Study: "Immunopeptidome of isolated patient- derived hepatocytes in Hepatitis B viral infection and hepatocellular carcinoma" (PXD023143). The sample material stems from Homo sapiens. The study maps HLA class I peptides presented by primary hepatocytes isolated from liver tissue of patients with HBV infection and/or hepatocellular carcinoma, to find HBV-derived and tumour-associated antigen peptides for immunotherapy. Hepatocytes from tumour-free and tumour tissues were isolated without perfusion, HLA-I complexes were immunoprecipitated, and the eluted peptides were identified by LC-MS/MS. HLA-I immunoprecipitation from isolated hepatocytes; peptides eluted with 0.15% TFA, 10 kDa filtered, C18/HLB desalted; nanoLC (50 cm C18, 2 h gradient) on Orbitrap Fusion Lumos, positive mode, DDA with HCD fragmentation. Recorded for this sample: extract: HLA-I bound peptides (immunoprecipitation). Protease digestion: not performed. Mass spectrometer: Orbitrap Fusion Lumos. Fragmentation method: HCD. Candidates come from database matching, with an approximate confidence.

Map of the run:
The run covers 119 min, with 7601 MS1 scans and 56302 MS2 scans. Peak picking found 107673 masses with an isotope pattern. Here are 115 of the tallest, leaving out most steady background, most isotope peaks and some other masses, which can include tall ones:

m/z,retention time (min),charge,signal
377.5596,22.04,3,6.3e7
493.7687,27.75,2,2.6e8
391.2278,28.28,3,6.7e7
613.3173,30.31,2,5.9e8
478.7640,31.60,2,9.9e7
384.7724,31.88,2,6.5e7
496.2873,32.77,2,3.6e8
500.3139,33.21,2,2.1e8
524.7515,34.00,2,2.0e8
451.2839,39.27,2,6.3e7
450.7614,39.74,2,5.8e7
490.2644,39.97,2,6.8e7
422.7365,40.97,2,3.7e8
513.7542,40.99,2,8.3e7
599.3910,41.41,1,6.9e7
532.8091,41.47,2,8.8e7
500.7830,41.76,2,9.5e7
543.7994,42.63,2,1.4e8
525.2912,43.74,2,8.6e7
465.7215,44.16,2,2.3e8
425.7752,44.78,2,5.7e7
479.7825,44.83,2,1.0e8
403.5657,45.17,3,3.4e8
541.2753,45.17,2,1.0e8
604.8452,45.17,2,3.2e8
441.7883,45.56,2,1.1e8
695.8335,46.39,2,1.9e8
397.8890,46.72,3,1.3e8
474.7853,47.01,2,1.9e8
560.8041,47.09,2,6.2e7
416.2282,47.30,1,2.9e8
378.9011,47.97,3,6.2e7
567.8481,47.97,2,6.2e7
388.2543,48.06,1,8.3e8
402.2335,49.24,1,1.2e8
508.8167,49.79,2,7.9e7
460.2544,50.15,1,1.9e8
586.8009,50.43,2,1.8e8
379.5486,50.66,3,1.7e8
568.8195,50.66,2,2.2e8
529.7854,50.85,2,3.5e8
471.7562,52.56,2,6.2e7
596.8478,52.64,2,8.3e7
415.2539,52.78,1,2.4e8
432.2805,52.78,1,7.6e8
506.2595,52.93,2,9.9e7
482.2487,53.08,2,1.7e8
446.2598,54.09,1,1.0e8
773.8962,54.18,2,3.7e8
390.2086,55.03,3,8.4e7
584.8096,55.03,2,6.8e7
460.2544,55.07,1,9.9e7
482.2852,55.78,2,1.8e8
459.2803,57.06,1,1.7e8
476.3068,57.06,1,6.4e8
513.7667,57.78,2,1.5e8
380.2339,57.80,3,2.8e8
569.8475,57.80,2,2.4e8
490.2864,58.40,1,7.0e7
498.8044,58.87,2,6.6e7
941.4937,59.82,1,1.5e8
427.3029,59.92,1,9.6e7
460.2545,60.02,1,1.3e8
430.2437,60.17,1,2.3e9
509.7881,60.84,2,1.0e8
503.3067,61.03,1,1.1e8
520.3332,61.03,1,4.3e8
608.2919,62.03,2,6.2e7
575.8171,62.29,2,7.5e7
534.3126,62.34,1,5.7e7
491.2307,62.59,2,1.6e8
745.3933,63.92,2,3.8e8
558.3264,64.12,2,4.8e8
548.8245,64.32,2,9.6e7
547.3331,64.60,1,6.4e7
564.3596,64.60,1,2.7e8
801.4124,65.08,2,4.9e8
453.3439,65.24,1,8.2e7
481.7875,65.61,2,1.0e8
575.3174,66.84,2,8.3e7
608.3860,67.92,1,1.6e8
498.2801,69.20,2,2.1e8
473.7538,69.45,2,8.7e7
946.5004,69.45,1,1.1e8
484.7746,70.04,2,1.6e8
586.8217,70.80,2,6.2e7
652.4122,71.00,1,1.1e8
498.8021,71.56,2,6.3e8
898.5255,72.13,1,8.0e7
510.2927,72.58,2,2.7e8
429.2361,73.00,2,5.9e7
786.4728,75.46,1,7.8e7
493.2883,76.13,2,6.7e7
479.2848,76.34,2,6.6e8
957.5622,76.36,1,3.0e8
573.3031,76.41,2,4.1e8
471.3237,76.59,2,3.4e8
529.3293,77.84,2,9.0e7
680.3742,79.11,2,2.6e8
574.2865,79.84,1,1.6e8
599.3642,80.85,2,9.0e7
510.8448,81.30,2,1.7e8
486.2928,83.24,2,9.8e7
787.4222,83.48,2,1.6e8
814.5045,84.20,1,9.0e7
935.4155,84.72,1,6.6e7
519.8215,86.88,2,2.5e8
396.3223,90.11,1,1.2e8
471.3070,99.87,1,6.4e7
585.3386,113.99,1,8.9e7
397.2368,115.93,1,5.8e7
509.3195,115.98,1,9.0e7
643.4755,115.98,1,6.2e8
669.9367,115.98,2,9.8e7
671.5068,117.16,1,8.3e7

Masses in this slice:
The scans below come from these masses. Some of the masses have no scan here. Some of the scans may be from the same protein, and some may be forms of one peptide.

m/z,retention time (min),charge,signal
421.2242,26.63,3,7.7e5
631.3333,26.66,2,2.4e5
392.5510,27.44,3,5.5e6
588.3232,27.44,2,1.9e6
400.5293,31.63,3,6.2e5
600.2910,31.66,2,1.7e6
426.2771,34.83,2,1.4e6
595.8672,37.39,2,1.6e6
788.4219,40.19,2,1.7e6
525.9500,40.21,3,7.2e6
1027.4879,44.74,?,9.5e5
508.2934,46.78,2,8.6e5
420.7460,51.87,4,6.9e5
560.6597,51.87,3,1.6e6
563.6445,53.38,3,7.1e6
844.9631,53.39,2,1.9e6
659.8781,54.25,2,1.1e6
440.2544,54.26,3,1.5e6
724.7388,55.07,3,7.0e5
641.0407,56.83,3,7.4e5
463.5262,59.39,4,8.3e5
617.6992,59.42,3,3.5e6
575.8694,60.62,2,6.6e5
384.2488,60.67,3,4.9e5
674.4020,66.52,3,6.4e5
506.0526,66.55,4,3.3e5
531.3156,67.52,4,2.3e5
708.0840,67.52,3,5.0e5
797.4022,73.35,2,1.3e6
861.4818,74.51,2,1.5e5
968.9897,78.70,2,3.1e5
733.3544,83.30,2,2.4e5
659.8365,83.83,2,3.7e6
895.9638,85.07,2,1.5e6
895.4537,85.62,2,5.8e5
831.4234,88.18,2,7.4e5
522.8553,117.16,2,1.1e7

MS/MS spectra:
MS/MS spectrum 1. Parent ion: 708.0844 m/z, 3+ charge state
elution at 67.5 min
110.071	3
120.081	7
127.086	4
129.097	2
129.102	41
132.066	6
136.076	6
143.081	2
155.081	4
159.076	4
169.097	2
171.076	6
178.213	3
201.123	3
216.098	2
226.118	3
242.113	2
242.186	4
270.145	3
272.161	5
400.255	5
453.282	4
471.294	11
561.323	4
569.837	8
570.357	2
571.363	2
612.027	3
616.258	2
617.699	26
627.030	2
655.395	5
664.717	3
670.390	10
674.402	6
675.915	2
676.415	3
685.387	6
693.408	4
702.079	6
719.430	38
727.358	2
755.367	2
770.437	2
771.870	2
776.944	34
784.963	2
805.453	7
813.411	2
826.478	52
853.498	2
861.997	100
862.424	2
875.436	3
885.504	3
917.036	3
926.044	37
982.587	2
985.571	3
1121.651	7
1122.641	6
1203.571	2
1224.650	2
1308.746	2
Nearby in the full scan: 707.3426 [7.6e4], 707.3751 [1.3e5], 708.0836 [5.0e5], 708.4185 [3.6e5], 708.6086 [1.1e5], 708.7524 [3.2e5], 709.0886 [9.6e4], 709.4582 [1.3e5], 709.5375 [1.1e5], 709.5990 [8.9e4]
Candidate sequences:
* TGIKAVDSLVPIGRGQRELI	90%
Fragment ions:
159.076  b(2)
201.123  internal-SL
242.186  internal-IK
272.161  b(3)
400.255  b(4)
453.282  b(5)-H2O
471.294  b(5)
561.323  y(10)-NH3++
569.837  y(10)++
570.357  b(6)
617.699  y(17)+++
655.395  y(18)+++
674.402  y(19)+++
675.915  y(12)++
676.415  y(12)++ isotope
685.387  b(7)
702.079  prec-H2O+++
719.430  y(13)++
776.944  y(14)++
826.478  y(15)++
853.498  y(7)-H2O
861.997  y(16)++
885.504  b(9)
917.036  y(17)-H2O++
926.044  y(17)++
982.587  y(18)++
1121.651  y(10)-NH3

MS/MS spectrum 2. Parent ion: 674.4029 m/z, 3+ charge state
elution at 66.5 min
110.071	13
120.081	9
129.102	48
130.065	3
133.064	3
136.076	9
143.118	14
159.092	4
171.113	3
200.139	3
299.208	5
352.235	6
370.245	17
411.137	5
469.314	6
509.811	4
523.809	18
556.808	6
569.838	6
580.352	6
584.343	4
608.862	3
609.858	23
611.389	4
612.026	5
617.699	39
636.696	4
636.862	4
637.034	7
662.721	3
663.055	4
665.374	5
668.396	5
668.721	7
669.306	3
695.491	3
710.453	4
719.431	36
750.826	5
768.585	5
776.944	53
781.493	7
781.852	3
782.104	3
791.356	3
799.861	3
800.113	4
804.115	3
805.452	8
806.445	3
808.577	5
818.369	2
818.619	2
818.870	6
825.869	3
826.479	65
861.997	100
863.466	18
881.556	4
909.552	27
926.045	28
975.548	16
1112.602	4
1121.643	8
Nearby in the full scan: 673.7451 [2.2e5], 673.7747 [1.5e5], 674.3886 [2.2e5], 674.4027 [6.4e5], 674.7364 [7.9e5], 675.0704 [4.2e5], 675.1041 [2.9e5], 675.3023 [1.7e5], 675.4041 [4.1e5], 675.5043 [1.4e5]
Compared with scan 1, this peptide measures about 101.04 Da lighter. Recurring here: scan 1's y(10)++, y(13)++, y(14)++, y(15)++, y(16)++, y(17)++ and y(17)+++. Shifted by that mass: scan 1's b(3) to 171.113 (b(2) here), b(4) to 299.208 (b(3) here), b(5) to 370.245 (b(4) here), b(6) to 469.314 (b(5) here), b(7) to 584.343 (b(6) here).
Candidate sequences:
* GIKAVDSLVPIGRGQRELI	90%
Fragment ions:
143.118  a(2)
171.113  b(2)
200.139  internal-KA
299.208  b(3)
352.235  b(4)-H2O
370.245  b(4)
469.314  b(5)
569.838  y(10)++
584.343  b(6)
617.699  y(17)+++
668.396  prec-H2O+++
668.721  prec-NH3+++
719.431  y(13)++
776.944  y(14)++
826.479  y(15)++
861.997  y(16)++
926.045  y(17)++
1121.643  y(10)-NH3
Another precursor seems to contribute: RLVLEVAQHLGESTVRTI (3+, m/z 674.39): b(5) 611.389, b(6) 710.453, b(7) 781.493, b(8) 909.552, y(9) 975.548, y(10) 1112.602

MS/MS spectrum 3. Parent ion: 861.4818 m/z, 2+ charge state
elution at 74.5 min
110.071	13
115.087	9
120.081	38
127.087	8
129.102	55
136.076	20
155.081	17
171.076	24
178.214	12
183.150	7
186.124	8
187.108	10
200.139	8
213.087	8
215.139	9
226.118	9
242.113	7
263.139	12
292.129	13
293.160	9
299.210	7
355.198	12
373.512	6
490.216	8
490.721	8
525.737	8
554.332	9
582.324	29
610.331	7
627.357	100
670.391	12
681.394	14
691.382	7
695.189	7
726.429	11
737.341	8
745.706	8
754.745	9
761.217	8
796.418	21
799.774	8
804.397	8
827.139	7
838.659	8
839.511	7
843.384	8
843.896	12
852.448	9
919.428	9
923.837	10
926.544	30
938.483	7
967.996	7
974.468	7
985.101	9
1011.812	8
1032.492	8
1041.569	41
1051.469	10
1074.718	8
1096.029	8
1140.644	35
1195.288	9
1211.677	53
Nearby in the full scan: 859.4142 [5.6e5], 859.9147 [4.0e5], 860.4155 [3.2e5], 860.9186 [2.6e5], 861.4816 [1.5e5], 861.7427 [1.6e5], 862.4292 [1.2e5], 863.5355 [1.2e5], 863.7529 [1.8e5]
Candidate sequences:
* [Gln->pyro-Glu]-QTGIKAVDSLVPIGRGQ	99%
Fragment ions:
200.139  internal-KA
213.087  b(2)
242.113  a(3)
299.210  internal-GIK
554.332  a(6)
582.324  b(6)
610.331  y(6)-NH3
627.357  y(6)
670.391  y(13)++
681.394  b(7)
726.429  y(7)
796.418  b(8)
839.511  y(8)
926.544  y(9)
1041.569  y(10)
1140.644  y(11)
1211.677  y(12)

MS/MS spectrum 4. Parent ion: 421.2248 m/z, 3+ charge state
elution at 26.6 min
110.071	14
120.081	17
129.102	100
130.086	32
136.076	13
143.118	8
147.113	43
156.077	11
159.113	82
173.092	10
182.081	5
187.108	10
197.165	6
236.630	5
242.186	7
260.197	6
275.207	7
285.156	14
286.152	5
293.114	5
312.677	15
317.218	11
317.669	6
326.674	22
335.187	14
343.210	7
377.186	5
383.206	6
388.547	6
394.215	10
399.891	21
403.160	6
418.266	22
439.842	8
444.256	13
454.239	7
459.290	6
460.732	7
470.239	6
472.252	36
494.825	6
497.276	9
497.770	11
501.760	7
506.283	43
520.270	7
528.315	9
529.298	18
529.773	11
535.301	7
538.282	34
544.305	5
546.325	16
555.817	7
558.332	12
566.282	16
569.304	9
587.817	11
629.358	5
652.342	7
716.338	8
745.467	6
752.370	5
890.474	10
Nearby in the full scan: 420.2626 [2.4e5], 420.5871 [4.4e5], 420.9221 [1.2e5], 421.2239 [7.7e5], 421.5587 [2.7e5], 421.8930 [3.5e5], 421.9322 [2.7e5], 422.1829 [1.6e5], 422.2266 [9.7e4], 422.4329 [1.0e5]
Candidate sequences:
* SVREPM[Oxidation]QTGIK	99%
Fragment ions:
129.102  y(1)-H2O
130.086  y(1)-NH3
147.113  y(1)
159.113  y(3)++
187.108  b(2)
236.630  b(4)++
242.186  y(2)-H2O
260.197  y(2)
285.156  b(5)++
286.152  internal-RE
317.218  y(3)
343.210  b(3)
383.206  internal-REP
399.891  prec-CH4SO+++
418.266  y(4)
444.256  a(4)
454.239  b(4)-H2O
472.252  b(4)
506.283  y(9)-CH4SO++
528.315  y(5)-H2O
529.298  y(5)-NH3
529.773  y(9)-NH3++
538.282  y(9)++
546.325  y(5)
555.817  y(10)-CH4SO++
569.304  b(5)
587.817  y(10)++
629.358  y(6)-CH4SO
652.342  b(6)-CH4SO
716.338  b(6)

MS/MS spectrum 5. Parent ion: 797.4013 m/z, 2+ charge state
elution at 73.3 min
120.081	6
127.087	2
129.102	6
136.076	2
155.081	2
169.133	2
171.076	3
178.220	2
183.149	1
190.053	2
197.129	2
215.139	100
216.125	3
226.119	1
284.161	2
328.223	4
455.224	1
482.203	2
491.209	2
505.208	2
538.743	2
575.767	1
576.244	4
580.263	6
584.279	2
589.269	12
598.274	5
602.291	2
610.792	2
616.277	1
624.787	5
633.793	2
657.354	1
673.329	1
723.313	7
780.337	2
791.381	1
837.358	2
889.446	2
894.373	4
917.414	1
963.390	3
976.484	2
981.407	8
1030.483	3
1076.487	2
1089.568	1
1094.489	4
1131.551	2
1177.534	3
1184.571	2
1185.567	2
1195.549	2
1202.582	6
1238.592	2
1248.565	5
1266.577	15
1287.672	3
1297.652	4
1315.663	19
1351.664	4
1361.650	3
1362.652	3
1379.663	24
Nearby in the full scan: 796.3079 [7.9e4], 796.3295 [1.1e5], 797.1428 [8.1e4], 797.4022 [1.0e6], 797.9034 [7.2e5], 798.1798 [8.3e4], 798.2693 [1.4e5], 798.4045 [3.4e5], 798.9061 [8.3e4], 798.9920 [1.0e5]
Candidate sequences:
* KM[Oxidation]NDAFGGGSLTALPV	99%
Fragment ions:
120.081  imm(F)
197.129  y(2)-H2O
215.139  y(2)
328.223  y(3)
482.203  b(10)-H2O++
491.209  b(10)++
505.208  b(4)
538.743  b(11)-H2O++
576.244  b(5)
589.269  b(12)-H2O++
598.274  b(12)++
624.787  b(13)-H2O++
633.793  b(13)++
723.313  b(6)
780.337  b(7)
837.358  b(8)
894.373  b(9)
917.414  b(10)-CH4SO
963.390  b(10)-H2O
981.407  b(10)
1076.487  b(11)-H2O
1094.489  b(11)
1131.551  b(12)-CH4SO
1177.534  b(12)-H2O
1195.549  b(12)
1202.582  b(13)-CH4SO
1238.592  a(13)
1248.565  b(13)-H2O
1266.577  b(13)
1315.663  b(14)-CH4SO
1351.664  a(14)
1361.650  b(14)-H2O
1362.652  b(14)-H2O isotope
1379.663  b(14)

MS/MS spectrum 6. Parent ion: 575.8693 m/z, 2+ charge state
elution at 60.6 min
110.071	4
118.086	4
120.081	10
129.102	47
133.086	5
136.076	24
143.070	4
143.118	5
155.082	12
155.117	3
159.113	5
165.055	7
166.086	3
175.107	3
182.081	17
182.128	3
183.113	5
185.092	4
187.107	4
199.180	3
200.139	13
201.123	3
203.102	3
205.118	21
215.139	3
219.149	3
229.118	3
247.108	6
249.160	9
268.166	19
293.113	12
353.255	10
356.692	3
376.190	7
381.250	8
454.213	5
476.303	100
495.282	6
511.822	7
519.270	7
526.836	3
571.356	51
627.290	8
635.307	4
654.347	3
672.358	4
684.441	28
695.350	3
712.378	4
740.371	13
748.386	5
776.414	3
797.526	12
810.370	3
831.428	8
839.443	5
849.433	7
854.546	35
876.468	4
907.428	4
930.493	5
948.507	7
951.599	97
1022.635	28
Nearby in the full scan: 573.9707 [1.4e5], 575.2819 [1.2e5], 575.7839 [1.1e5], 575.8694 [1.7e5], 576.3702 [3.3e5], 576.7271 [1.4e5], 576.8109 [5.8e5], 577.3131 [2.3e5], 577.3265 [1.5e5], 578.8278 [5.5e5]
Candidate sequences:
* KAPGIIPRISV	99%
Fragment ions:
118.086  y(1)
155.082  internal-PG
182.128  b(2)-H2O
183.113  b(2)-NH3
187.107  y(2)-H2O
200.139  b(2)
201.123  internal-IS
205.118  y(2)
268.166  internal-PGI
381.250  internal-PGII
476.303  y(9)++
511.822  y(10)++
571.356  y(5)
684.441  y(6)
797.526  y(7)
854.546  y(8)
951.599  y(9)
1022.635  y(10)

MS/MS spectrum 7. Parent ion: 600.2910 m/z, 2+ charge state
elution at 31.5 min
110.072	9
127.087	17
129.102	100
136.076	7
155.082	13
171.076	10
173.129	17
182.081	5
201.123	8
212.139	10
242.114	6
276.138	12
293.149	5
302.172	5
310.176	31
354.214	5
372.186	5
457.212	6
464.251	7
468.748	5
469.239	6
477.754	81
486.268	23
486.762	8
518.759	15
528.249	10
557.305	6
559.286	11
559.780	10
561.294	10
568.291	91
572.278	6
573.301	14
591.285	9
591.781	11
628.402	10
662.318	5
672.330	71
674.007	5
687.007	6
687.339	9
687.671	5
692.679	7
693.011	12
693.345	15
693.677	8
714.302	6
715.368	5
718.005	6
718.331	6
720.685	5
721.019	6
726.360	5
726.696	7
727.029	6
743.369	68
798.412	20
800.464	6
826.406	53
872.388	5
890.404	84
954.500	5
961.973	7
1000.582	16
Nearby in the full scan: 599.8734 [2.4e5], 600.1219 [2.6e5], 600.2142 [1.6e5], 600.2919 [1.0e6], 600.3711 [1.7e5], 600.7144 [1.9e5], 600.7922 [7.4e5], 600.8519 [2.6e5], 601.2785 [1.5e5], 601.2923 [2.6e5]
Candidate sequences:
* RLTDADAM[Oxidation]KY	99%
Fragment ions:
136.076  imm(Y)
182.081  y(1)
293.149  y(2)-NH3
310.176  y(2)
354.214  b(3)-NH3
372.186  b(7)++
457.212  y(3)
464.251  y(4)-CH4SO
469.239  b(4)-NH3
486.268  b(4)
528.249  y(4)
557.305  b(5)
568.291  prec-CH4SO++
591.285  prec-H2O++
591.781  prec-NH3++
672.330  b(6)
743.369  b(7)
826.406  b(8)-CH4SO
872.388  b(8)-H2O
890.404  b(8)
954.500  b(9)-CH4SO

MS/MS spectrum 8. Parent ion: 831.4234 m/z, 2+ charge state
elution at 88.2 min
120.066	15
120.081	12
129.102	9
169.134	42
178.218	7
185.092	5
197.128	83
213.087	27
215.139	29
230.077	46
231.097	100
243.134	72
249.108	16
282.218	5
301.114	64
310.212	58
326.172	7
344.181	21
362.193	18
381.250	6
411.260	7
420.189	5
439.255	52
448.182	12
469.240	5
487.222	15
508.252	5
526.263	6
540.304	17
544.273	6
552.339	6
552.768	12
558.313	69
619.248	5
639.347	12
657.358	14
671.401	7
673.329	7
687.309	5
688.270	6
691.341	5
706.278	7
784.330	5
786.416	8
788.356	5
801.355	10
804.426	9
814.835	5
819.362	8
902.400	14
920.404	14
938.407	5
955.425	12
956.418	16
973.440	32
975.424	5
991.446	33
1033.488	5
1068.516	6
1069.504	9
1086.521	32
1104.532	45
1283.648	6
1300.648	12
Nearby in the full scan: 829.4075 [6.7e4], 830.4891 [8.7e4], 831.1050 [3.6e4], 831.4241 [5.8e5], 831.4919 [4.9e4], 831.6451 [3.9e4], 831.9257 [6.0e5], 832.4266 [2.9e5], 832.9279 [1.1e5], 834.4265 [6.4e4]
Candidate sequences:
* NDAFGGGSLTALPVIET	99%
Fragment ions:
120.066  y(1)
120.081  imm(F)
169.134  internal-PV-CO
197.128  internal-PV
215.139  internal-LT
230.077  b(2)
231.097  y(2)-H2O
243.134  internal-IE
249.108  y(2)
301.114  b(3)
310.212  internal-LPV
344.181  y(3)-H2O
362.193  y(3)
381.250  internal-ALPV
420.189  a(4)
439.255  internal-PVIE
448.182  b(4)
540.304  y(5)-H2O
558.313  y(5)
619.248  b(7)
671.401  y(6)
688.270  b(8)-H2O
706.278  b(8)
801.355  b(9)-H2O
819.362  b(9)
902.400  b(10)-H2O
920.404  b(10)
973.440  b(11)-H2O
991.446  b(11)
1086.521  b(12)-H2O
1104.532  b(12)
1300.648  b(14)

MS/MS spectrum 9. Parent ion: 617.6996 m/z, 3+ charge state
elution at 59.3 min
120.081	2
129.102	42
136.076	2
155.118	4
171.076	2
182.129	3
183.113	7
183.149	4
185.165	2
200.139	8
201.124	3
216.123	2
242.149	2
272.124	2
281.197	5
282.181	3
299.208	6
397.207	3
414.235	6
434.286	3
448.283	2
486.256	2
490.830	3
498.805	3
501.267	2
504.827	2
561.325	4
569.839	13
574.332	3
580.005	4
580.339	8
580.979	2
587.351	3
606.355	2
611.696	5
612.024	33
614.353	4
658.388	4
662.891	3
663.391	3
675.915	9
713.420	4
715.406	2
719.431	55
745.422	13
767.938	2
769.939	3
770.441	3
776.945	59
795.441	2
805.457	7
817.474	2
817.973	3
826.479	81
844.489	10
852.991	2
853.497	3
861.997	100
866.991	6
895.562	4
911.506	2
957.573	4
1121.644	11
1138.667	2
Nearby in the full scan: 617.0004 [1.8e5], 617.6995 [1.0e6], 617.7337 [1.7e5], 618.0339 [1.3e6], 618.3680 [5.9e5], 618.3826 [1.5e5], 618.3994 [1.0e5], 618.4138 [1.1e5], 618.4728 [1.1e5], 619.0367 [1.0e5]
Against scan 2, the neutral mass is about 170.11 Da lighter. Recurring here: scan 2's y(10)++, y(13)++, y(14)++, y(15)++ and y(16)++. Moved by the same mass: scan 2's b(4) to 200.139 (b(2) here), b(5) to 299.208 (b(3) here), b(6) to 414.235 (b(4) here).
Candidate sequences:
* KAVDSLVPIGRGQRELI	99%
Fragment ions:
182.129  b(2)-H2O
183.113  b(2)-NH3
200.139  b(2)
201.124  internal-SL
281.197  b(3)-H2O
282.181  b(3)-NH3
299.208  b(3)
397.207  b(4)-NH3
414.235  b(4)
501.267  b(5)
561.325  y(10)-NH3++
569.839  y(10)++
611.696  prec-H2O+++
612.024  prec-NH3+++
614.353  b(6)
658.388  y(5)
675.915  y(12)++
713.420  b(7)
715.406  y(6)
719.431  y(13)++
767.938  y(14)-H2O++
776.945  y(14)++
795.441  b(15)-NH3++
817.474  y(15)-H2O++
817.973  y(15)-NH3++
826.479  y(15)++
852.991  y(16)-H2O++
853.497  y(7)-H2O
861.997  y(16)++
911.506  y(8)-NH3
1121.644  y(10)-NH3
1138.667  y(10)

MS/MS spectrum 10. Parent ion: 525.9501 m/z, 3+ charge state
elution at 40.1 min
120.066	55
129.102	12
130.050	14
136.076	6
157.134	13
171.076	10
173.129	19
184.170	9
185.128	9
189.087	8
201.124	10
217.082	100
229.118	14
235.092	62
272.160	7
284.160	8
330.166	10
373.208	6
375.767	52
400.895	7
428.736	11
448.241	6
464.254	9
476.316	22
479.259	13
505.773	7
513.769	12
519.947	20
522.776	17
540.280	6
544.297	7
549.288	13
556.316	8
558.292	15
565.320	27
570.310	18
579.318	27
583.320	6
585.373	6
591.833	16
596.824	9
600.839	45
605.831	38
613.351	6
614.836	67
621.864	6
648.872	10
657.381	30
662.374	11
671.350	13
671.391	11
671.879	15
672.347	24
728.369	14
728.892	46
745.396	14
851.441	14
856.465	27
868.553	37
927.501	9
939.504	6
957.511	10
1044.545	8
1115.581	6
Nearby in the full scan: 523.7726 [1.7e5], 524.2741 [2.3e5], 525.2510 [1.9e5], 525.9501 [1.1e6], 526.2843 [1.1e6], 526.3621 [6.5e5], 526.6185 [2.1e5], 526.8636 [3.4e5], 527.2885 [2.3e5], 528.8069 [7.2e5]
Candidate sequences:
* IGDRQTGKTSIAIDT	99%
Fragment ions:
120.066  y(1)
157.134  internal-IA-CO
171.076  internal-TS-H2O
173.129  internal-SI-CO
185.128  internal-IA
189.087  internal-TS
201.124  internal-SI
217.082  y(2)-H2O
229.118  internal-ID
235.092  y(2)
272.160  internal-SIA
330.166  y(3)-H2O
373.208  internal-TSIA
428.736  b(8)++
479.259  b(9)++
513.769  b(10)-H2O++
519.947  prec-H2O+++
522.776  b(10)++
579.318  b(11)++
605.831  b(12)-H2O++
614.836  b(12)++
662.374  b(13)-H2O++
671.350  b(6)
728.369  b(7)
728.892  b(14)++
856.465  b(8)
939.504  b(9)-H2O
957.511  b(9)
1044.545  b(10)

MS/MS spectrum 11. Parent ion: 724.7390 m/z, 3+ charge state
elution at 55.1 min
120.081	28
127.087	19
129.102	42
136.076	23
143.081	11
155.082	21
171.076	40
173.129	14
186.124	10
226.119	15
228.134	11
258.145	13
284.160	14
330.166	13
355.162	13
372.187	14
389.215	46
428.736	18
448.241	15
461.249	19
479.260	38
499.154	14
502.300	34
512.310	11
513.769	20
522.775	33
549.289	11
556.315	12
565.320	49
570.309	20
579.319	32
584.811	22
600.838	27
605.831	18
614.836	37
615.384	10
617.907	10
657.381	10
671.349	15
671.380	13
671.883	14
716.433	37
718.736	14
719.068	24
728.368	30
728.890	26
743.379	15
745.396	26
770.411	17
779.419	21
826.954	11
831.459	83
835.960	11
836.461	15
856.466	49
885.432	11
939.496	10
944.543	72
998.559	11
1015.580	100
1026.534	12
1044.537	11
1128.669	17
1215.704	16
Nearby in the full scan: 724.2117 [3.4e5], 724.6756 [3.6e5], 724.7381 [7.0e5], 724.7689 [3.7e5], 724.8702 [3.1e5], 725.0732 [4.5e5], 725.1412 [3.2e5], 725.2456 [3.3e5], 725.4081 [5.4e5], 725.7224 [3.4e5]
Compared with scan 10, this peptide measures about 596.37 Da heavier. The peaks in common include that scan's b(8), b(8)++, b(9)++, b(10), b(10)++, b(11)++, b(12)++ and b(14)++. Shifted by that mass: that scan's y(1) to 716.433 (y(6) here), y(2) to 831.459 (y(7) here).
Candidate sequences:
* IGDRQTGKTSIAIDTIINQK	99%
Fragment ions:
129.102  y(1)-H2O
186.124  internal-GK
228.134  internal-IN
258.145  a(3)
330.166  internal-IDT
372.187  y(3)-NH3
389.215  y(3)
428.736  b(8)++
479.260  b(9)++
502.300  y(4)
513.769  b(10)-H2O++
522.775  b(10)++
579.319  b(11)++
605.831  b(12)-H2O++
614.836  b(12)++
615.384  y(5)
671.349  b(6)
671.380  b(13)++
671.883  b(13)++ isotope
716.433  y(6)
718.736  prec-H2O+++
719.068  prec-NH3+++
728.368  b(7)
728.890  b(14)++
770.411  b(15)-H2O++
779.419  b(15)++
826.954  b(16)-H2O++
831.459  y(7)
835.960  b(16)++
836.461  b(16)++ isotope
856.466  b(8)
939.496  b(9)-H2O
944.543  y(8)
998.559  y(9)-NH3
1015.580  y(9)
1026.534  b(10)-H2O
1044.537  b(10)
1128.669  y(10)
1215.704  y(11)

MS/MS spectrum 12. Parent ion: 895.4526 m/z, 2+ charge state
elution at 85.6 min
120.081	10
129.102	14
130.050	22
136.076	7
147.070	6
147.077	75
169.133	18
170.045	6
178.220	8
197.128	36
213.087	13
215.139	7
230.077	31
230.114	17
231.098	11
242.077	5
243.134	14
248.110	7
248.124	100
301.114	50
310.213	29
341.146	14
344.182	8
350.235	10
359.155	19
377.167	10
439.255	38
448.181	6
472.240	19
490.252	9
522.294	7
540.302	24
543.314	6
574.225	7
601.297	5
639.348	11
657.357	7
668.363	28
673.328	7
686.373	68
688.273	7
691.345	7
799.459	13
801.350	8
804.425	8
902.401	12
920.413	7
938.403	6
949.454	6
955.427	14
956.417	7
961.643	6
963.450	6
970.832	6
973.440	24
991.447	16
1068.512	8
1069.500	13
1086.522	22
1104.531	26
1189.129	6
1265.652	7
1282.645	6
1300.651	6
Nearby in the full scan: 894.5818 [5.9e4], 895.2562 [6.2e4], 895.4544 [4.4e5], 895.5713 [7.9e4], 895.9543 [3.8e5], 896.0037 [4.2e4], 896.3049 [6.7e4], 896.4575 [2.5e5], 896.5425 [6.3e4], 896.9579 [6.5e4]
Compared with scan 8, the neutral mass is about 128.06 Da heavier. The peaks in common include that scan's b(2), b(3), b(4), b(10), b(11), b(12) and b(14). Moved by the same mass: scan 8's y(1) to 248.124 (y(2) here), y(2) to 377.167 (y(3) here), y(3) to 490.252 (y(4) here), y(5) to 686.373 (y(6) here), y(6) to 799.459 (y(7) here).
Candidate sequences:
* NDAFGGGSLTALPVIETQ	99%
Fragment ions:
120.081  imm(F)
130.050  y(1)-NH3
147.077  y(1)
169.133  internal-PV-CO
197.128  internal-PV
215.139  internal-LT
230.077  b(2)
230.114  y(2)-H2O
231.098  y(2)-NH3
243.134  internal-IE
248.124  y(2)
301.114  b(3)
310.213  internal-LPV
344.182  internal-IET
359.155  y(3)-H2O
377.167  y(3)
439.255  internal-PVIE
448.181  b(4)
472.240  y(4)-H2O
490.252  y(4)
540.302  internal-PVIET
668.363  y(6)-H2O
686.373  y(6)
688.273  b(8)-H2O
799.459  y(7)
801.350  b(9)-H2O
902.401  b(10)-H2O
920.413  b(10)
963.450  a(11)
973.440  b(11)-H2O
991.447  b(11)
1086.522  b(12)-H2O
1104.531  b(12)
1282.645  b(14)-H2O
1300.651  b(14)

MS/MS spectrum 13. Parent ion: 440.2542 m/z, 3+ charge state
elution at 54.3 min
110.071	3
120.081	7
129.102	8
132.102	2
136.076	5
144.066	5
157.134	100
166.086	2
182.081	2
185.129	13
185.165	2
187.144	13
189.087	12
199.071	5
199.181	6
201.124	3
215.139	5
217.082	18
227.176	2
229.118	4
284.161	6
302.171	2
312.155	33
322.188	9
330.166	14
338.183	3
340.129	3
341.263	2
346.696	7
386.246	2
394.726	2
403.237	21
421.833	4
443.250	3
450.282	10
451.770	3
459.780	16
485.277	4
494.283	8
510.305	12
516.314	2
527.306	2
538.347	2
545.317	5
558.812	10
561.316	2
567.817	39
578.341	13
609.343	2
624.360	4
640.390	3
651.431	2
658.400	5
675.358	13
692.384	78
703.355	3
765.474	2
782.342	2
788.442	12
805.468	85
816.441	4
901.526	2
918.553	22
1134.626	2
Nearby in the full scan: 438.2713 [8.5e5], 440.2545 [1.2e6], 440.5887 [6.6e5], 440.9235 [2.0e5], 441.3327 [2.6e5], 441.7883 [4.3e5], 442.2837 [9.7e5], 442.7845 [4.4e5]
Candidate sequences:
* AIDTIINQKRF	99%
Fragment ions:
120.081  imm(F)
157.134  a(2)
166.086  y(1)
185.129  b(2)
187.144  internal-TI-CO
189.087  internal-DT-CO
199.071  internal-DT-H2O
199.181  internal-II-CO
201.124  internal-ID-CO
215.139  internal-TI
217.082  internal-DT
227.176  internal-II
229.118  internal-ID
312.155  internal-IDT-H2O
322.188  y(2)
330.166  internal-IDT
338.183  y(5)-NH3++
346.696  y(5)++
394.726  y(6)-NH3++
403.237  y(6)++
443.250  internal-IDTI
450.282  y(3)
459.780  y(7)++
510.305  y(8)++
527.306  internal-NQKR
558.812  y(9)-H2O++
561.316  y(4)-NH3
567.817  y(9)++
578.341  y(4)
624.360  y(10)++
675.358  y(5)-NH3
692.384  y(5)
788.442  y(6)-NH3
805.468  y(6)
901.526  y(7)-NH3
918.553  y(7)
1134.626  y(9)

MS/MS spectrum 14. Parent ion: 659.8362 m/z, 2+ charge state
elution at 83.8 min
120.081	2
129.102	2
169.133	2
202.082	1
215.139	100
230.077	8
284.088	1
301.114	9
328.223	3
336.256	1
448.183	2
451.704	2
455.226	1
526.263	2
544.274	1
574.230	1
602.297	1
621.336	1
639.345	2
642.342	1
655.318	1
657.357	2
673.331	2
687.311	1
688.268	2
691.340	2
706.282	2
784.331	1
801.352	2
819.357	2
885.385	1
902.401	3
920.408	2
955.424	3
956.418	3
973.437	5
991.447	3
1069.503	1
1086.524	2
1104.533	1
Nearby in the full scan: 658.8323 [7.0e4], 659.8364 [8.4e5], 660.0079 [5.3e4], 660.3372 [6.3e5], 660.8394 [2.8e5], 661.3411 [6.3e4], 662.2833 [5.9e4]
Compared with scan 8, this peptide measures about 343.17 Da lighter. Recurring here: scan 8's b(2), b(3), b(4), b(8), b(9), b(10), b(11) and b(12). Shifted by that mass: scan 8's y(5) to 215.139 (y(2) here), y(6) to 328.223 (y(3) here).
Candidate sequences:
* NDAFGGGSLTALPV	99%
Fragment ions:
120.081  imm(F)
202.082  a(2)
215.139  y(2)
230.077  b(2)
284.088  b(3)-NH3
301.114  b(3)
328.223  y(3)
448.183  b(4)
688.268  b(8)-H2O
706.282  b(8)
801.352  b(9)-H2O
819.357  b(9)
902.401  b(10)-H2O
920.408  b(10)
973.437  b(11)-H2O
991.447  b(11)
1086.524  b(12)-H2O
1104.533  b(12)

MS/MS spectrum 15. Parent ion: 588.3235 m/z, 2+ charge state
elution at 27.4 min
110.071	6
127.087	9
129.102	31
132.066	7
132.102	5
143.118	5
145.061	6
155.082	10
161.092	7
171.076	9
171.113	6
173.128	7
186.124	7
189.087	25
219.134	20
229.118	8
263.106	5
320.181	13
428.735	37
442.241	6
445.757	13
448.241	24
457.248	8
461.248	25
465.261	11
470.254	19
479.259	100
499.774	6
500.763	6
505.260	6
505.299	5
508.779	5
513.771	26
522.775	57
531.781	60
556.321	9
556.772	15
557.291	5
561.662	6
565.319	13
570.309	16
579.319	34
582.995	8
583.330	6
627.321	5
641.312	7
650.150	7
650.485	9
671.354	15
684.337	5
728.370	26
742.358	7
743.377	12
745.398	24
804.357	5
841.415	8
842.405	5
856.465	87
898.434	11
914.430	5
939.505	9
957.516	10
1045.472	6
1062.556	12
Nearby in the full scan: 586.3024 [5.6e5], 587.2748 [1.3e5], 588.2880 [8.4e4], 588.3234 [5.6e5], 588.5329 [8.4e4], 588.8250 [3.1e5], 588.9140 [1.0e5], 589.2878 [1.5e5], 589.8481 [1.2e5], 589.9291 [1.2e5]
Compared with scan 10, the neutral mass is about 400.20 Da lighter. The peaks in common include that scan's b(6), b(7), b(8), b(8)++, b(9), b(9)++ and b(10)++.
Candidate sequences:
* IGDRQTGKTSI	99%
Fragment ions:
132.102  y(1)
143.118  a(2)
161.092  internal-TS-CO
171.076  internal-TS-H2O
171.113  b(2)
186.124  internal-GK
189.087  internal-TS
219.134  y(2)
320.181  y(3)
428.735  b(8)++
442.241  b(4)
445.757  y(8)++
470.254  b(9)-H2O++
479.259  b(9)++
505.299  y(5)
513.771  b(10)-H2O++
522.775  b(10)++
531.781  y(10)++
579.319  prec-H2O++
671.354  b(6)
728.370  b(7)
856.465  b(8)
939.505  b(9)-H2O
957.516  b(9)
1062.556  y(10)

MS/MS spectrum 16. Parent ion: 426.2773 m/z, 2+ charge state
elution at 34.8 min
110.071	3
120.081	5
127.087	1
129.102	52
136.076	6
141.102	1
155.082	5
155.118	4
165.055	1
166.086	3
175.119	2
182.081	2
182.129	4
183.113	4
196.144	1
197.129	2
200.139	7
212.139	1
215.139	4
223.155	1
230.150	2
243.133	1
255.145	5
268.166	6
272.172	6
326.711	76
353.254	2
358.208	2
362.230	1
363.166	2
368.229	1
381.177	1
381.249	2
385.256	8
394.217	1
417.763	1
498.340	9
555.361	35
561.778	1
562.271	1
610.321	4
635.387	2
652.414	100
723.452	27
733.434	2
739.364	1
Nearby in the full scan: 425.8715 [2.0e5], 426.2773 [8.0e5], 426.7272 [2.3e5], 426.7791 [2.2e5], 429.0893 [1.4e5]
Relative to scan 6, this peptide measures about 299.18 Da lighter. Shared peaks include that scan's b(2). Moved by the same mass: that scan's y(5) to 272.172 (y(2) here), y(6) to 385.256 (y(3) here), y(7) to 498.340 (y(4) here), y(8) to 555.361 (y(5) here), y(9) to 652.414 (y(6) here).
Candidate sequences:
* KAPGIIPR	98%
Fragment ions:
127.087  internal-PG-CO
155.082  internal-PG
175.119  y(1)
182.129  b(2)-H2O
183.113  b(2)-NH3
200.139  b(2)
255.145  y(2)-NH3
268.166  internal-PGI
272.172  y(2)
326.711  y(6)++
362.230  y(7)++
368.229  y(3)-NH3
381.249  internal-PGII
385.256  y(3)
417.763  prec-NH3++
498.340  y(4)
555.361  y(5)
635.387  y(6)-NH3
652.414  y(6)
723.452  y(7)

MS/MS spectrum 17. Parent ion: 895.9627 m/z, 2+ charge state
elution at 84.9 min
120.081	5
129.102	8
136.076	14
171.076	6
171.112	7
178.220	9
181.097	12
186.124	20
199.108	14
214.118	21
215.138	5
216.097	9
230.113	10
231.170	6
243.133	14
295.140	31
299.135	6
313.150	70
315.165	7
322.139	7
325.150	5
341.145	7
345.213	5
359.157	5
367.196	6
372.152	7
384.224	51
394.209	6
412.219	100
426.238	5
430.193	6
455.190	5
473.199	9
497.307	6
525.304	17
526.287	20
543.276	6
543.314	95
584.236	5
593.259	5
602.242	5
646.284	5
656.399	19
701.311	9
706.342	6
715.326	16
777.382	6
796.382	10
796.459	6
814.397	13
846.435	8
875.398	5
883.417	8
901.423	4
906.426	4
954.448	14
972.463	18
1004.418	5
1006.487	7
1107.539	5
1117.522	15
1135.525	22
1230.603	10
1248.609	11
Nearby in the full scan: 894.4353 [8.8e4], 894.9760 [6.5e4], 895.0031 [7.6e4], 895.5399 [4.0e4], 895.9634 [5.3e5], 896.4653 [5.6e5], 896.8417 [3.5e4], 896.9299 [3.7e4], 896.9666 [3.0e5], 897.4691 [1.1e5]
Candidate sequences:
* IETQAGDVSAYIPTNVI	99%
Fragment ions:
136.076  imm(Y)
215.138  a(2)
231.170  y(2)
243.133  b(2)
295.140  internal-PTN-H2O
313.150  internal-PTN
315.165  internal-TNV
322.139  internal-SAY
341.145  internal-ETQ-H2O
345.213  y(3)
359.157  internal-ETQ
372.152  internal-QAGD
412.219  internal-PTNV
430.193  internal-ETQA
525.304  y(5)-H2O
526.287  y(5)-NH3
543.276  b(5)
543.314  y(5)
656.399  y(6)
715.326  b(7)
796.382  b(8)-H2O
814.397  b(8)
883.417  b(9)-H2O
901.423  b(9)
954.448  b(10)-H2O
972.463  b(10)
1117.522  b(11)-H2O
1135.525  b(11)
1230.603  b(12)-H2O
1248.609  b(12)

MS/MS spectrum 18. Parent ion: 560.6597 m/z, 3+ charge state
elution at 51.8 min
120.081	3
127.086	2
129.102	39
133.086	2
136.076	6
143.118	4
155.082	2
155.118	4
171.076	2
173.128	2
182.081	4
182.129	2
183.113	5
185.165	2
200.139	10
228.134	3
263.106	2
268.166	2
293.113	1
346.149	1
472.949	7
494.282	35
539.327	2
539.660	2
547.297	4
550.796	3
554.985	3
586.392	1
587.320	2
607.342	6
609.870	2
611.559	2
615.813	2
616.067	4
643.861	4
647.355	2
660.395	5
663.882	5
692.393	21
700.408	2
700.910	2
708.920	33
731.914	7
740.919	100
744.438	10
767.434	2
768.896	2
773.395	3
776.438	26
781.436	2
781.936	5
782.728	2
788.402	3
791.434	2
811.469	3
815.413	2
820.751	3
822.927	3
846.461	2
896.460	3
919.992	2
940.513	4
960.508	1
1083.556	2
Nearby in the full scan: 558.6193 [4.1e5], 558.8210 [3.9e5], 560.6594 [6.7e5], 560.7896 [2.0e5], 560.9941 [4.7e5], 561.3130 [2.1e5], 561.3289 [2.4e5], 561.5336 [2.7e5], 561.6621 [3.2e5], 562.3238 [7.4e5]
Against scan 6, the neutral mass is about 529.23 Da heavier. Recurring here: scan 6's b(2). Moved by the same mass, divided by the ion's charge: that scan's y(9)++ to 740.919 (y(13)++ here), y(10)++ to 776.438 (y(14)++ here).
Candidate sequences:
* KAPGIIPRISVREPM[Oxidation]	99%
Fragment ions:
127.086  internal-PG-CO
155.082  internal-PG
182.129  b(2)-H2O
183.113  b(2)-NH3
200.139  b(2)
263.106  y(2)
268.166  internal-PGI
494.282  y(13)+++
539.327  prec-CH4SO+++
539.660  prec-CH4SO+++ isotope
550.796  y(9)++
554.985  prec-NH3+++
607.342  y(10)++
660.395  y(12)-CH4SO++
663.882  y(11)++
692.393  y(12)++
708.920  y(13)-CH4SO++
731.914  y(13)-H2O++
740.919  y(13)++
744.438  y(14)-CH4SO++
767.434  y(14)-H2O++
776.438  y(14)++
1083.556  y(9)-NH3

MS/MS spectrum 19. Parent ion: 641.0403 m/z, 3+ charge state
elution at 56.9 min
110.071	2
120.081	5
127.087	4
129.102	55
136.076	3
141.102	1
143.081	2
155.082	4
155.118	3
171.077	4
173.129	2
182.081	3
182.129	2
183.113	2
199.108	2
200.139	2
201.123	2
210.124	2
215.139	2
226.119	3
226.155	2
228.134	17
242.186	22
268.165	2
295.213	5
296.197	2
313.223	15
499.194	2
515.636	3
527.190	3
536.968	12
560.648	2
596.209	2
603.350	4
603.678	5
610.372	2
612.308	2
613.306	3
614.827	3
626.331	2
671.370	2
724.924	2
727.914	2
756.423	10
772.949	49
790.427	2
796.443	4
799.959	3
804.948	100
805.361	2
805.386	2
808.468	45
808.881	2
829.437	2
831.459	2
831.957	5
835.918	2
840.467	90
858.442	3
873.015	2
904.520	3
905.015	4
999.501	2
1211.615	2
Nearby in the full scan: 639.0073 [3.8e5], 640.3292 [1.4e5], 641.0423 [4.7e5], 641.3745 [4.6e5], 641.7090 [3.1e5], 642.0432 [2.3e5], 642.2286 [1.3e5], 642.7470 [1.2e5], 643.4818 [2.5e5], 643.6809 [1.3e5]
Candidate sequences:
* LKAPGIIPRISVREPM[Oxidation]Q	90%
Fragment ions:
127.087  internal-PG-CO
155.082  internal-PG
173.129  internal-IS-CO
183.113  internal-IS-H2O
200.139  internal-KA
201.123  internal-IS
226.119  internal-APG
242.186  b(2)
268.165  internal-PGI
295.213  b(3)-H2O
296.197  b(3)-NH3
313.223  b(3)
536.968  y(14)+++
560.648  y(15)+++
603.350  y(16)+++
612.308  y(5)-CH4SO
614.827  y(10)++
671.370  y(11)++
727.914  y(12)++
756.423  y(13)++
772.949  y(14)-CH4SO++
796.443  y(14)-NH3++
804.948  y(14)++
808.468  y(15)-CH4SO++
831.459  y(15)-H2O++
831.957  y(15)-NH3++
840.467  y(15)++
904.520  y(16)++
905.015  y(16)++ isotope
1211.615  y(10)-NH3

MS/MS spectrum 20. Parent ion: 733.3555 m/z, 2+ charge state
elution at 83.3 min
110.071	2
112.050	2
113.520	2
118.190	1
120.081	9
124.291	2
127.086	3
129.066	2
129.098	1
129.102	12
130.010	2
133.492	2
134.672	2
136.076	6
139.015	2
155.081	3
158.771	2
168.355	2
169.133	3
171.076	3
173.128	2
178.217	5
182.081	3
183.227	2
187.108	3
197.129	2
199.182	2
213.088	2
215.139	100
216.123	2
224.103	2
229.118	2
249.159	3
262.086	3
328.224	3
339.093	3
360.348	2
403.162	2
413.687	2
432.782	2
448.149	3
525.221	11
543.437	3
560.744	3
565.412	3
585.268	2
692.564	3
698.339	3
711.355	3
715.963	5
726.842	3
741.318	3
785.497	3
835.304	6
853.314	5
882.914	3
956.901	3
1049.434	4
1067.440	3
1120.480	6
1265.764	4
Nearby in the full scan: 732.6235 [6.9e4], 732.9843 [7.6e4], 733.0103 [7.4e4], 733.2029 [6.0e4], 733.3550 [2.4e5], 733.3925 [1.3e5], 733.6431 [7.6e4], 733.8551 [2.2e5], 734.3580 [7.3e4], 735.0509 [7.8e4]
Against scan 5, this peptide measures about 128.09 Da lighter. Shared peaks include scan 5's y(2) and y(3). Shifted by that mass: scan 5's b(5) to 448.149 (b(4) here), b(10) to 853.314 (b(9) here), b(12) to 1067.440 (b(11) here).
Candidate sequences:
* M[Oxidation]NDAFGGGSLTALPV	90%
Fragment ions:
120.081  imm(F)
197.129  y(2)-H2O
215.139  y(2)
262.086  b(2)
328.224  y(3)
448.149  b(4)
835.304  b(9)-H2O
853.314  b(9)
1049.434  b(11)-H2O
1067.440  b(11)
1120.480  b(12)-H2O

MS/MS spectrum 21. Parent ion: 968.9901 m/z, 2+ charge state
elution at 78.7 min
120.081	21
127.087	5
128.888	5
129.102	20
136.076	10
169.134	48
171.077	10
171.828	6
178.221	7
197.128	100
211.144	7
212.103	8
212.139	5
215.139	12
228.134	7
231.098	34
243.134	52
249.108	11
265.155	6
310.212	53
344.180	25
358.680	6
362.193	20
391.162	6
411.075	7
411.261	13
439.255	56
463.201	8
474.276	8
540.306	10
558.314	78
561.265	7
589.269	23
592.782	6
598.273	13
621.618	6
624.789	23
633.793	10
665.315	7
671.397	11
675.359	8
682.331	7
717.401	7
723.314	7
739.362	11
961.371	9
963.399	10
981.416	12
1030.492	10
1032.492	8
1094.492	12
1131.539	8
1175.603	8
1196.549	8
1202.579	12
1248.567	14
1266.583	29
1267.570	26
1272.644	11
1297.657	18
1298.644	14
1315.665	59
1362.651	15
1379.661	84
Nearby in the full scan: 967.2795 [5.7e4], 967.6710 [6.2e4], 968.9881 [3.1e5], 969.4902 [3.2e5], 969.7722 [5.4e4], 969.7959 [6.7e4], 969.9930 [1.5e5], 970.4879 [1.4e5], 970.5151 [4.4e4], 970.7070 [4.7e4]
Compared with scan 5, this peptide measures about 343.18 Da heavier. The peaks in common include that scan's b(6), b(10), b(11), b(12)++, b(13), b(13)++ and b(14). Shifted by that mass: scan 5's y(2) to 558.314 (y(5) here), y(3) to 671.397 (y(6) here).
Candidate sequences:
* KM[Oxidation]NDAFGGGSLTALPVIET	90%
Fragment ions:
120.081  imm(F)
212.139  b(2)-CH4SO
231.098  y(2)-H2O
249.108  y(2)
310.212  internal-LPV
344.180  y(3)-H2O
362.193  y(3)
391.162  internal-DAFG
439.255  internal-PVIE
540.306  y(5)-H2O
558.314  y(5)
589.269  b(12)-H2O++
598.273  b(12)++
624.789  b(13)-H2O++
633.793  b(13)++
671.397  y(6)
723.314  b(6)
963.399  b(10)-H2O
981.416  b(10)
1030.492  b(11)-CH4SO
1094.492  b(11)
1131.539  b(12)-CH4SO
1202.579  b(13)-CH4SO
1248.567  b(13)-H2O
1266.583  b(13)
1315.665  b(14)-CH4SO
1379.661  b(14)

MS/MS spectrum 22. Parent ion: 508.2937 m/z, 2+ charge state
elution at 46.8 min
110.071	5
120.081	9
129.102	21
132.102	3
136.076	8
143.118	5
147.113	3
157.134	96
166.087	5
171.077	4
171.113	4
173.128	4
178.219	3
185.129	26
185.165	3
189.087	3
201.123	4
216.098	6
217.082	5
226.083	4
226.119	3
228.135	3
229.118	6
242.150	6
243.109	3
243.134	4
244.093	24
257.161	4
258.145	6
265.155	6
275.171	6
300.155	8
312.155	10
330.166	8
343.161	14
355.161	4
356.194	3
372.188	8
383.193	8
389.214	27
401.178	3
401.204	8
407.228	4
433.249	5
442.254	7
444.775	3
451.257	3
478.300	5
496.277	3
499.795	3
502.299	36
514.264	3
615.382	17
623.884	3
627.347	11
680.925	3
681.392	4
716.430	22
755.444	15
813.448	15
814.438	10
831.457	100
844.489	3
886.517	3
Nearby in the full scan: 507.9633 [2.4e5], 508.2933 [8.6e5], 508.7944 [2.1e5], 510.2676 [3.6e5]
Compared with scan 13, the neutral mass is about 303.17 Da lighter. The peaks in common include scan 13's b(2). Moved by the same mass: that scan's y(3) to 147.113 (y(1) here), y(4) to 275.171 (y(2) here), y(5) to 389.214 (y(3) here), y(6) to 502.299 (y(4) here), y(7) to 615.382 (y(5) here).
Candidate sequences:
* AIDTIINQK	99%
Fragment ions:
129.102  y(1)-H2O
147.113  y(1)
157.134  a(2)
185.129  b(2)
189.087  internal-DT-CO
201.123  internal-ID-CO
217.082  internal-DT
228.135  internal-IN
229.118  internal-ID
243.109  internal-NQ
257.161  y(2)-H2O
258.145  y(2)-NH3
275.171  y(2)
300.155  b(3)
312.155  internal-IDT-H2O
330.166  internal-IDT
356.194  internal-INQ
372.188  y(3)-NH3
383.193  b(4)-H2O
389.214  y(3)
401.204  b(4)
407.228  y(7)-H2O++
496.277  b(5)-H2O
502.299  y(4)
615.382  y(5)
716.430  y(6)
813.448  y(7)-H2O
814.438  y(7)-NH3
831.457  y(7)

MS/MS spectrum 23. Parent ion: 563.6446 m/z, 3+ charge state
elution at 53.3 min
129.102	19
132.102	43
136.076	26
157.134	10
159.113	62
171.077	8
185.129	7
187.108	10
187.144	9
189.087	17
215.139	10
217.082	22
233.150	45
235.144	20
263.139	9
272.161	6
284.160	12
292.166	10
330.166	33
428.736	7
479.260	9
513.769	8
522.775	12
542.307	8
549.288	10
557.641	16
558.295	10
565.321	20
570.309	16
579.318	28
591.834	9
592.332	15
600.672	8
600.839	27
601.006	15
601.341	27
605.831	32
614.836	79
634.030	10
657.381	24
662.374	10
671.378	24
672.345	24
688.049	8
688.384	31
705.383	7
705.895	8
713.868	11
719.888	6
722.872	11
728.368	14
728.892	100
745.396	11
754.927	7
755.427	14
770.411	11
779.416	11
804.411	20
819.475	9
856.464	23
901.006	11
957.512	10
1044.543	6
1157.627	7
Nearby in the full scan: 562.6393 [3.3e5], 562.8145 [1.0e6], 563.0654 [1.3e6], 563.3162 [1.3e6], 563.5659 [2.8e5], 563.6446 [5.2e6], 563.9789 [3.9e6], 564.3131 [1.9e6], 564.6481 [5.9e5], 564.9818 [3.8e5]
Relative to scan 10, this peptide measures about 113.08 Da heavier. The peaks in common include that scan's b(8)++, b(9), b(9)++, b(10), b(10)++, b(11)++, b(12)++ and b(14)++. Moved by the same mass: scan 10's y(1) to 233.150 (y(2) here).
Candidate sequences:
* IGDRQTGKTSIAIDTI	99%
Fragment ions:
132.102  y(1)
157.134  internal-IA-CO
171.077  internal-TS-H2O
185.129  internal-IA
189.087  internal-TS
215.139  y(2)-H2O
217.082  internal-DT
233.150  y(2)
272.161  internal-SIA
330.166  y(3)-H2O
428.736  b(8)++
479.260  b(9)++
513.769  b(10)-H2O++
522.775  b(10)++
557.641  prec-H2O+++
579.318  b(11)++
605.831  b(12)-H2O++
614.836  b(12)++
662.374  b(13)-H2O++
671.378  b(13)++
719.888  b(14)-H2O++
728.368  b(7)
728.892  b(14)++
770.411  b(15)-H2O++
779.416  b(15)++
856.464  b(8)
957.512  b(9)
1044.543  b(10)
1157.627  b(11)

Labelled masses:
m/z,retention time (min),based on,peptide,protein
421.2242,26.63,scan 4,SVREPM[Oxidation]QTGIK,ATP5F1A
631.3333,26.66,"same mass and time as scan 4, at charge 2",SVREPM[Oxidation]QTGIK,ATP5F1A
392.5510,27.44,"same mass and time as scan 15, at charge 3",IGDRQTGKTSI,ATP5F1A
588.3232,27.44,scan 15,IGDRQTGKTSI,ATP5F1A
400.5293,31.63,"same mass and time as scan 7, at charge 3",RLTDADAM[Oxidation]KY,ATP5F1A
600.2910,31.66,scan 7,RLTDADAM[Oxidation]KY,ATP5F1A
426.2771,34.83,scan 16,KAPGIIPR,ATP5F1A
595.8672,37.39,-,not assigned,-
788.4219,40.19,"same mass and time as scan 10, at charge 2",IGDRQTGKTSIAIDT,ATP5F1A
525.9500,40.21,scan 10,IGDRQTGKTSIAIDT,ATP5F1A
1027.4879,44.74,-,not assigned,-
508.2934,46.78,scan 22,AIDTIINQK,ATP5F1A
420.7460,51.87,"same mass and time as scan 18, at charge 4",KAPGIIPRISVREPM[Oxidation],ATP5F1A
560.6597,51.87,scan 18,KAPGIIPRISVREPM[Oxidation],ATP5F1A
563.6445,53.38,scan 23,IGDRQTGKTSIAIDTI,ATP5F1A
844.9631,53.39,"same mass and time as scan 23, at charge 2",IGDRQTGKTSIAIDTI,ATP5F1A
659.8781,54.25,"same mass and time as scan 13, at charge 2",AIDTIINQKRF,ATP5F1A
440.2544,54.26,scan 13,AIDTIINQKRF,ATP5F1A
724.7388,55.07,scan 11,IGDRQTGKTSIAIDTIINQK,ATP5F1A
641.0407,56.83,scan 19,LKAPGIIPRISVREPM[Oxidation]Q,ATP5F1A
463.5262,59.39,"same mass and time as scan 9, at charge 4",KAVDSLVPIGRGQRELI,ATP5F1A
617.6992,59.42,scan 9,KAVDSLVPIGRGQRELI,ATP5F1A
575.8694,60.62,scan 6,KAPGIIPRISV,ATP5F1A
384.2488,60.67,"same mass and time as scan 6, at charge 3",KAPGIIPRISV,ATP5F1A
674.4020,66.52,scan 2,GIKAVDSLVPIGRGQRELI,ATP5F1A
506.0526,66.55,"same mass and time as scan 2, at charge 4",GIKAVDSLVPIGRGQRELI,ATP5F1A
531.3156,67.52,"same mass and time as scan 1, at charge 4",TGIKAVDSLVPIGRGQRELI,ATP5F1A
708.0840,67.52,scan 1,TGIKAVDSLVPIGRGQRELI,ATP5F1A
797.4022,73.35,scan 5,KM[Oxidation]NDAFGGGSLTALPV,ATP5F1A
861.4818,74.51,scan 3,[Gln->pyro-Glu]-QTGIKAVDSLVPIGRGQ,ATP5F1A
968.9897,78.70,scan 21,KM[Oxidation]NDAFGGGSLTALPVIET,ATP5F1A
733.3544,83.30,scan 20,M[Oxidation]NDAFGGGSLTALPV,ATP5F1A
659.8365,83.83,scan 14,NDAFGGGSLTALPV,ATP5F1A
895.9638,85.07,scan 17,IETQAGDVSAYIPTNVI,ATP5F1A
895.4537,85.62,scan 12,NDAFGGGSLTALPVIETQ,ATP5F1A
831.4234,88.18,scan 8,NDAFGGGSLTALPVIET,ATP5F1A
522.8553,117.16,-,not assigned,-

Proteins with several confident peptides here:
- Scans 1, 2, 3, 4, 5, 6, 7, 8, 9, 10, 11, 12, 13, 14, 15, 16, 17, 18, 19, 20, 21, 22 and 23: 23 peptides of ATP synthase F(1) complex subunit alpha, mitochondrial (ATP5F1A, P25705). These scans cover residues 174-232, 262-271 and 354-386 of its 553 residues.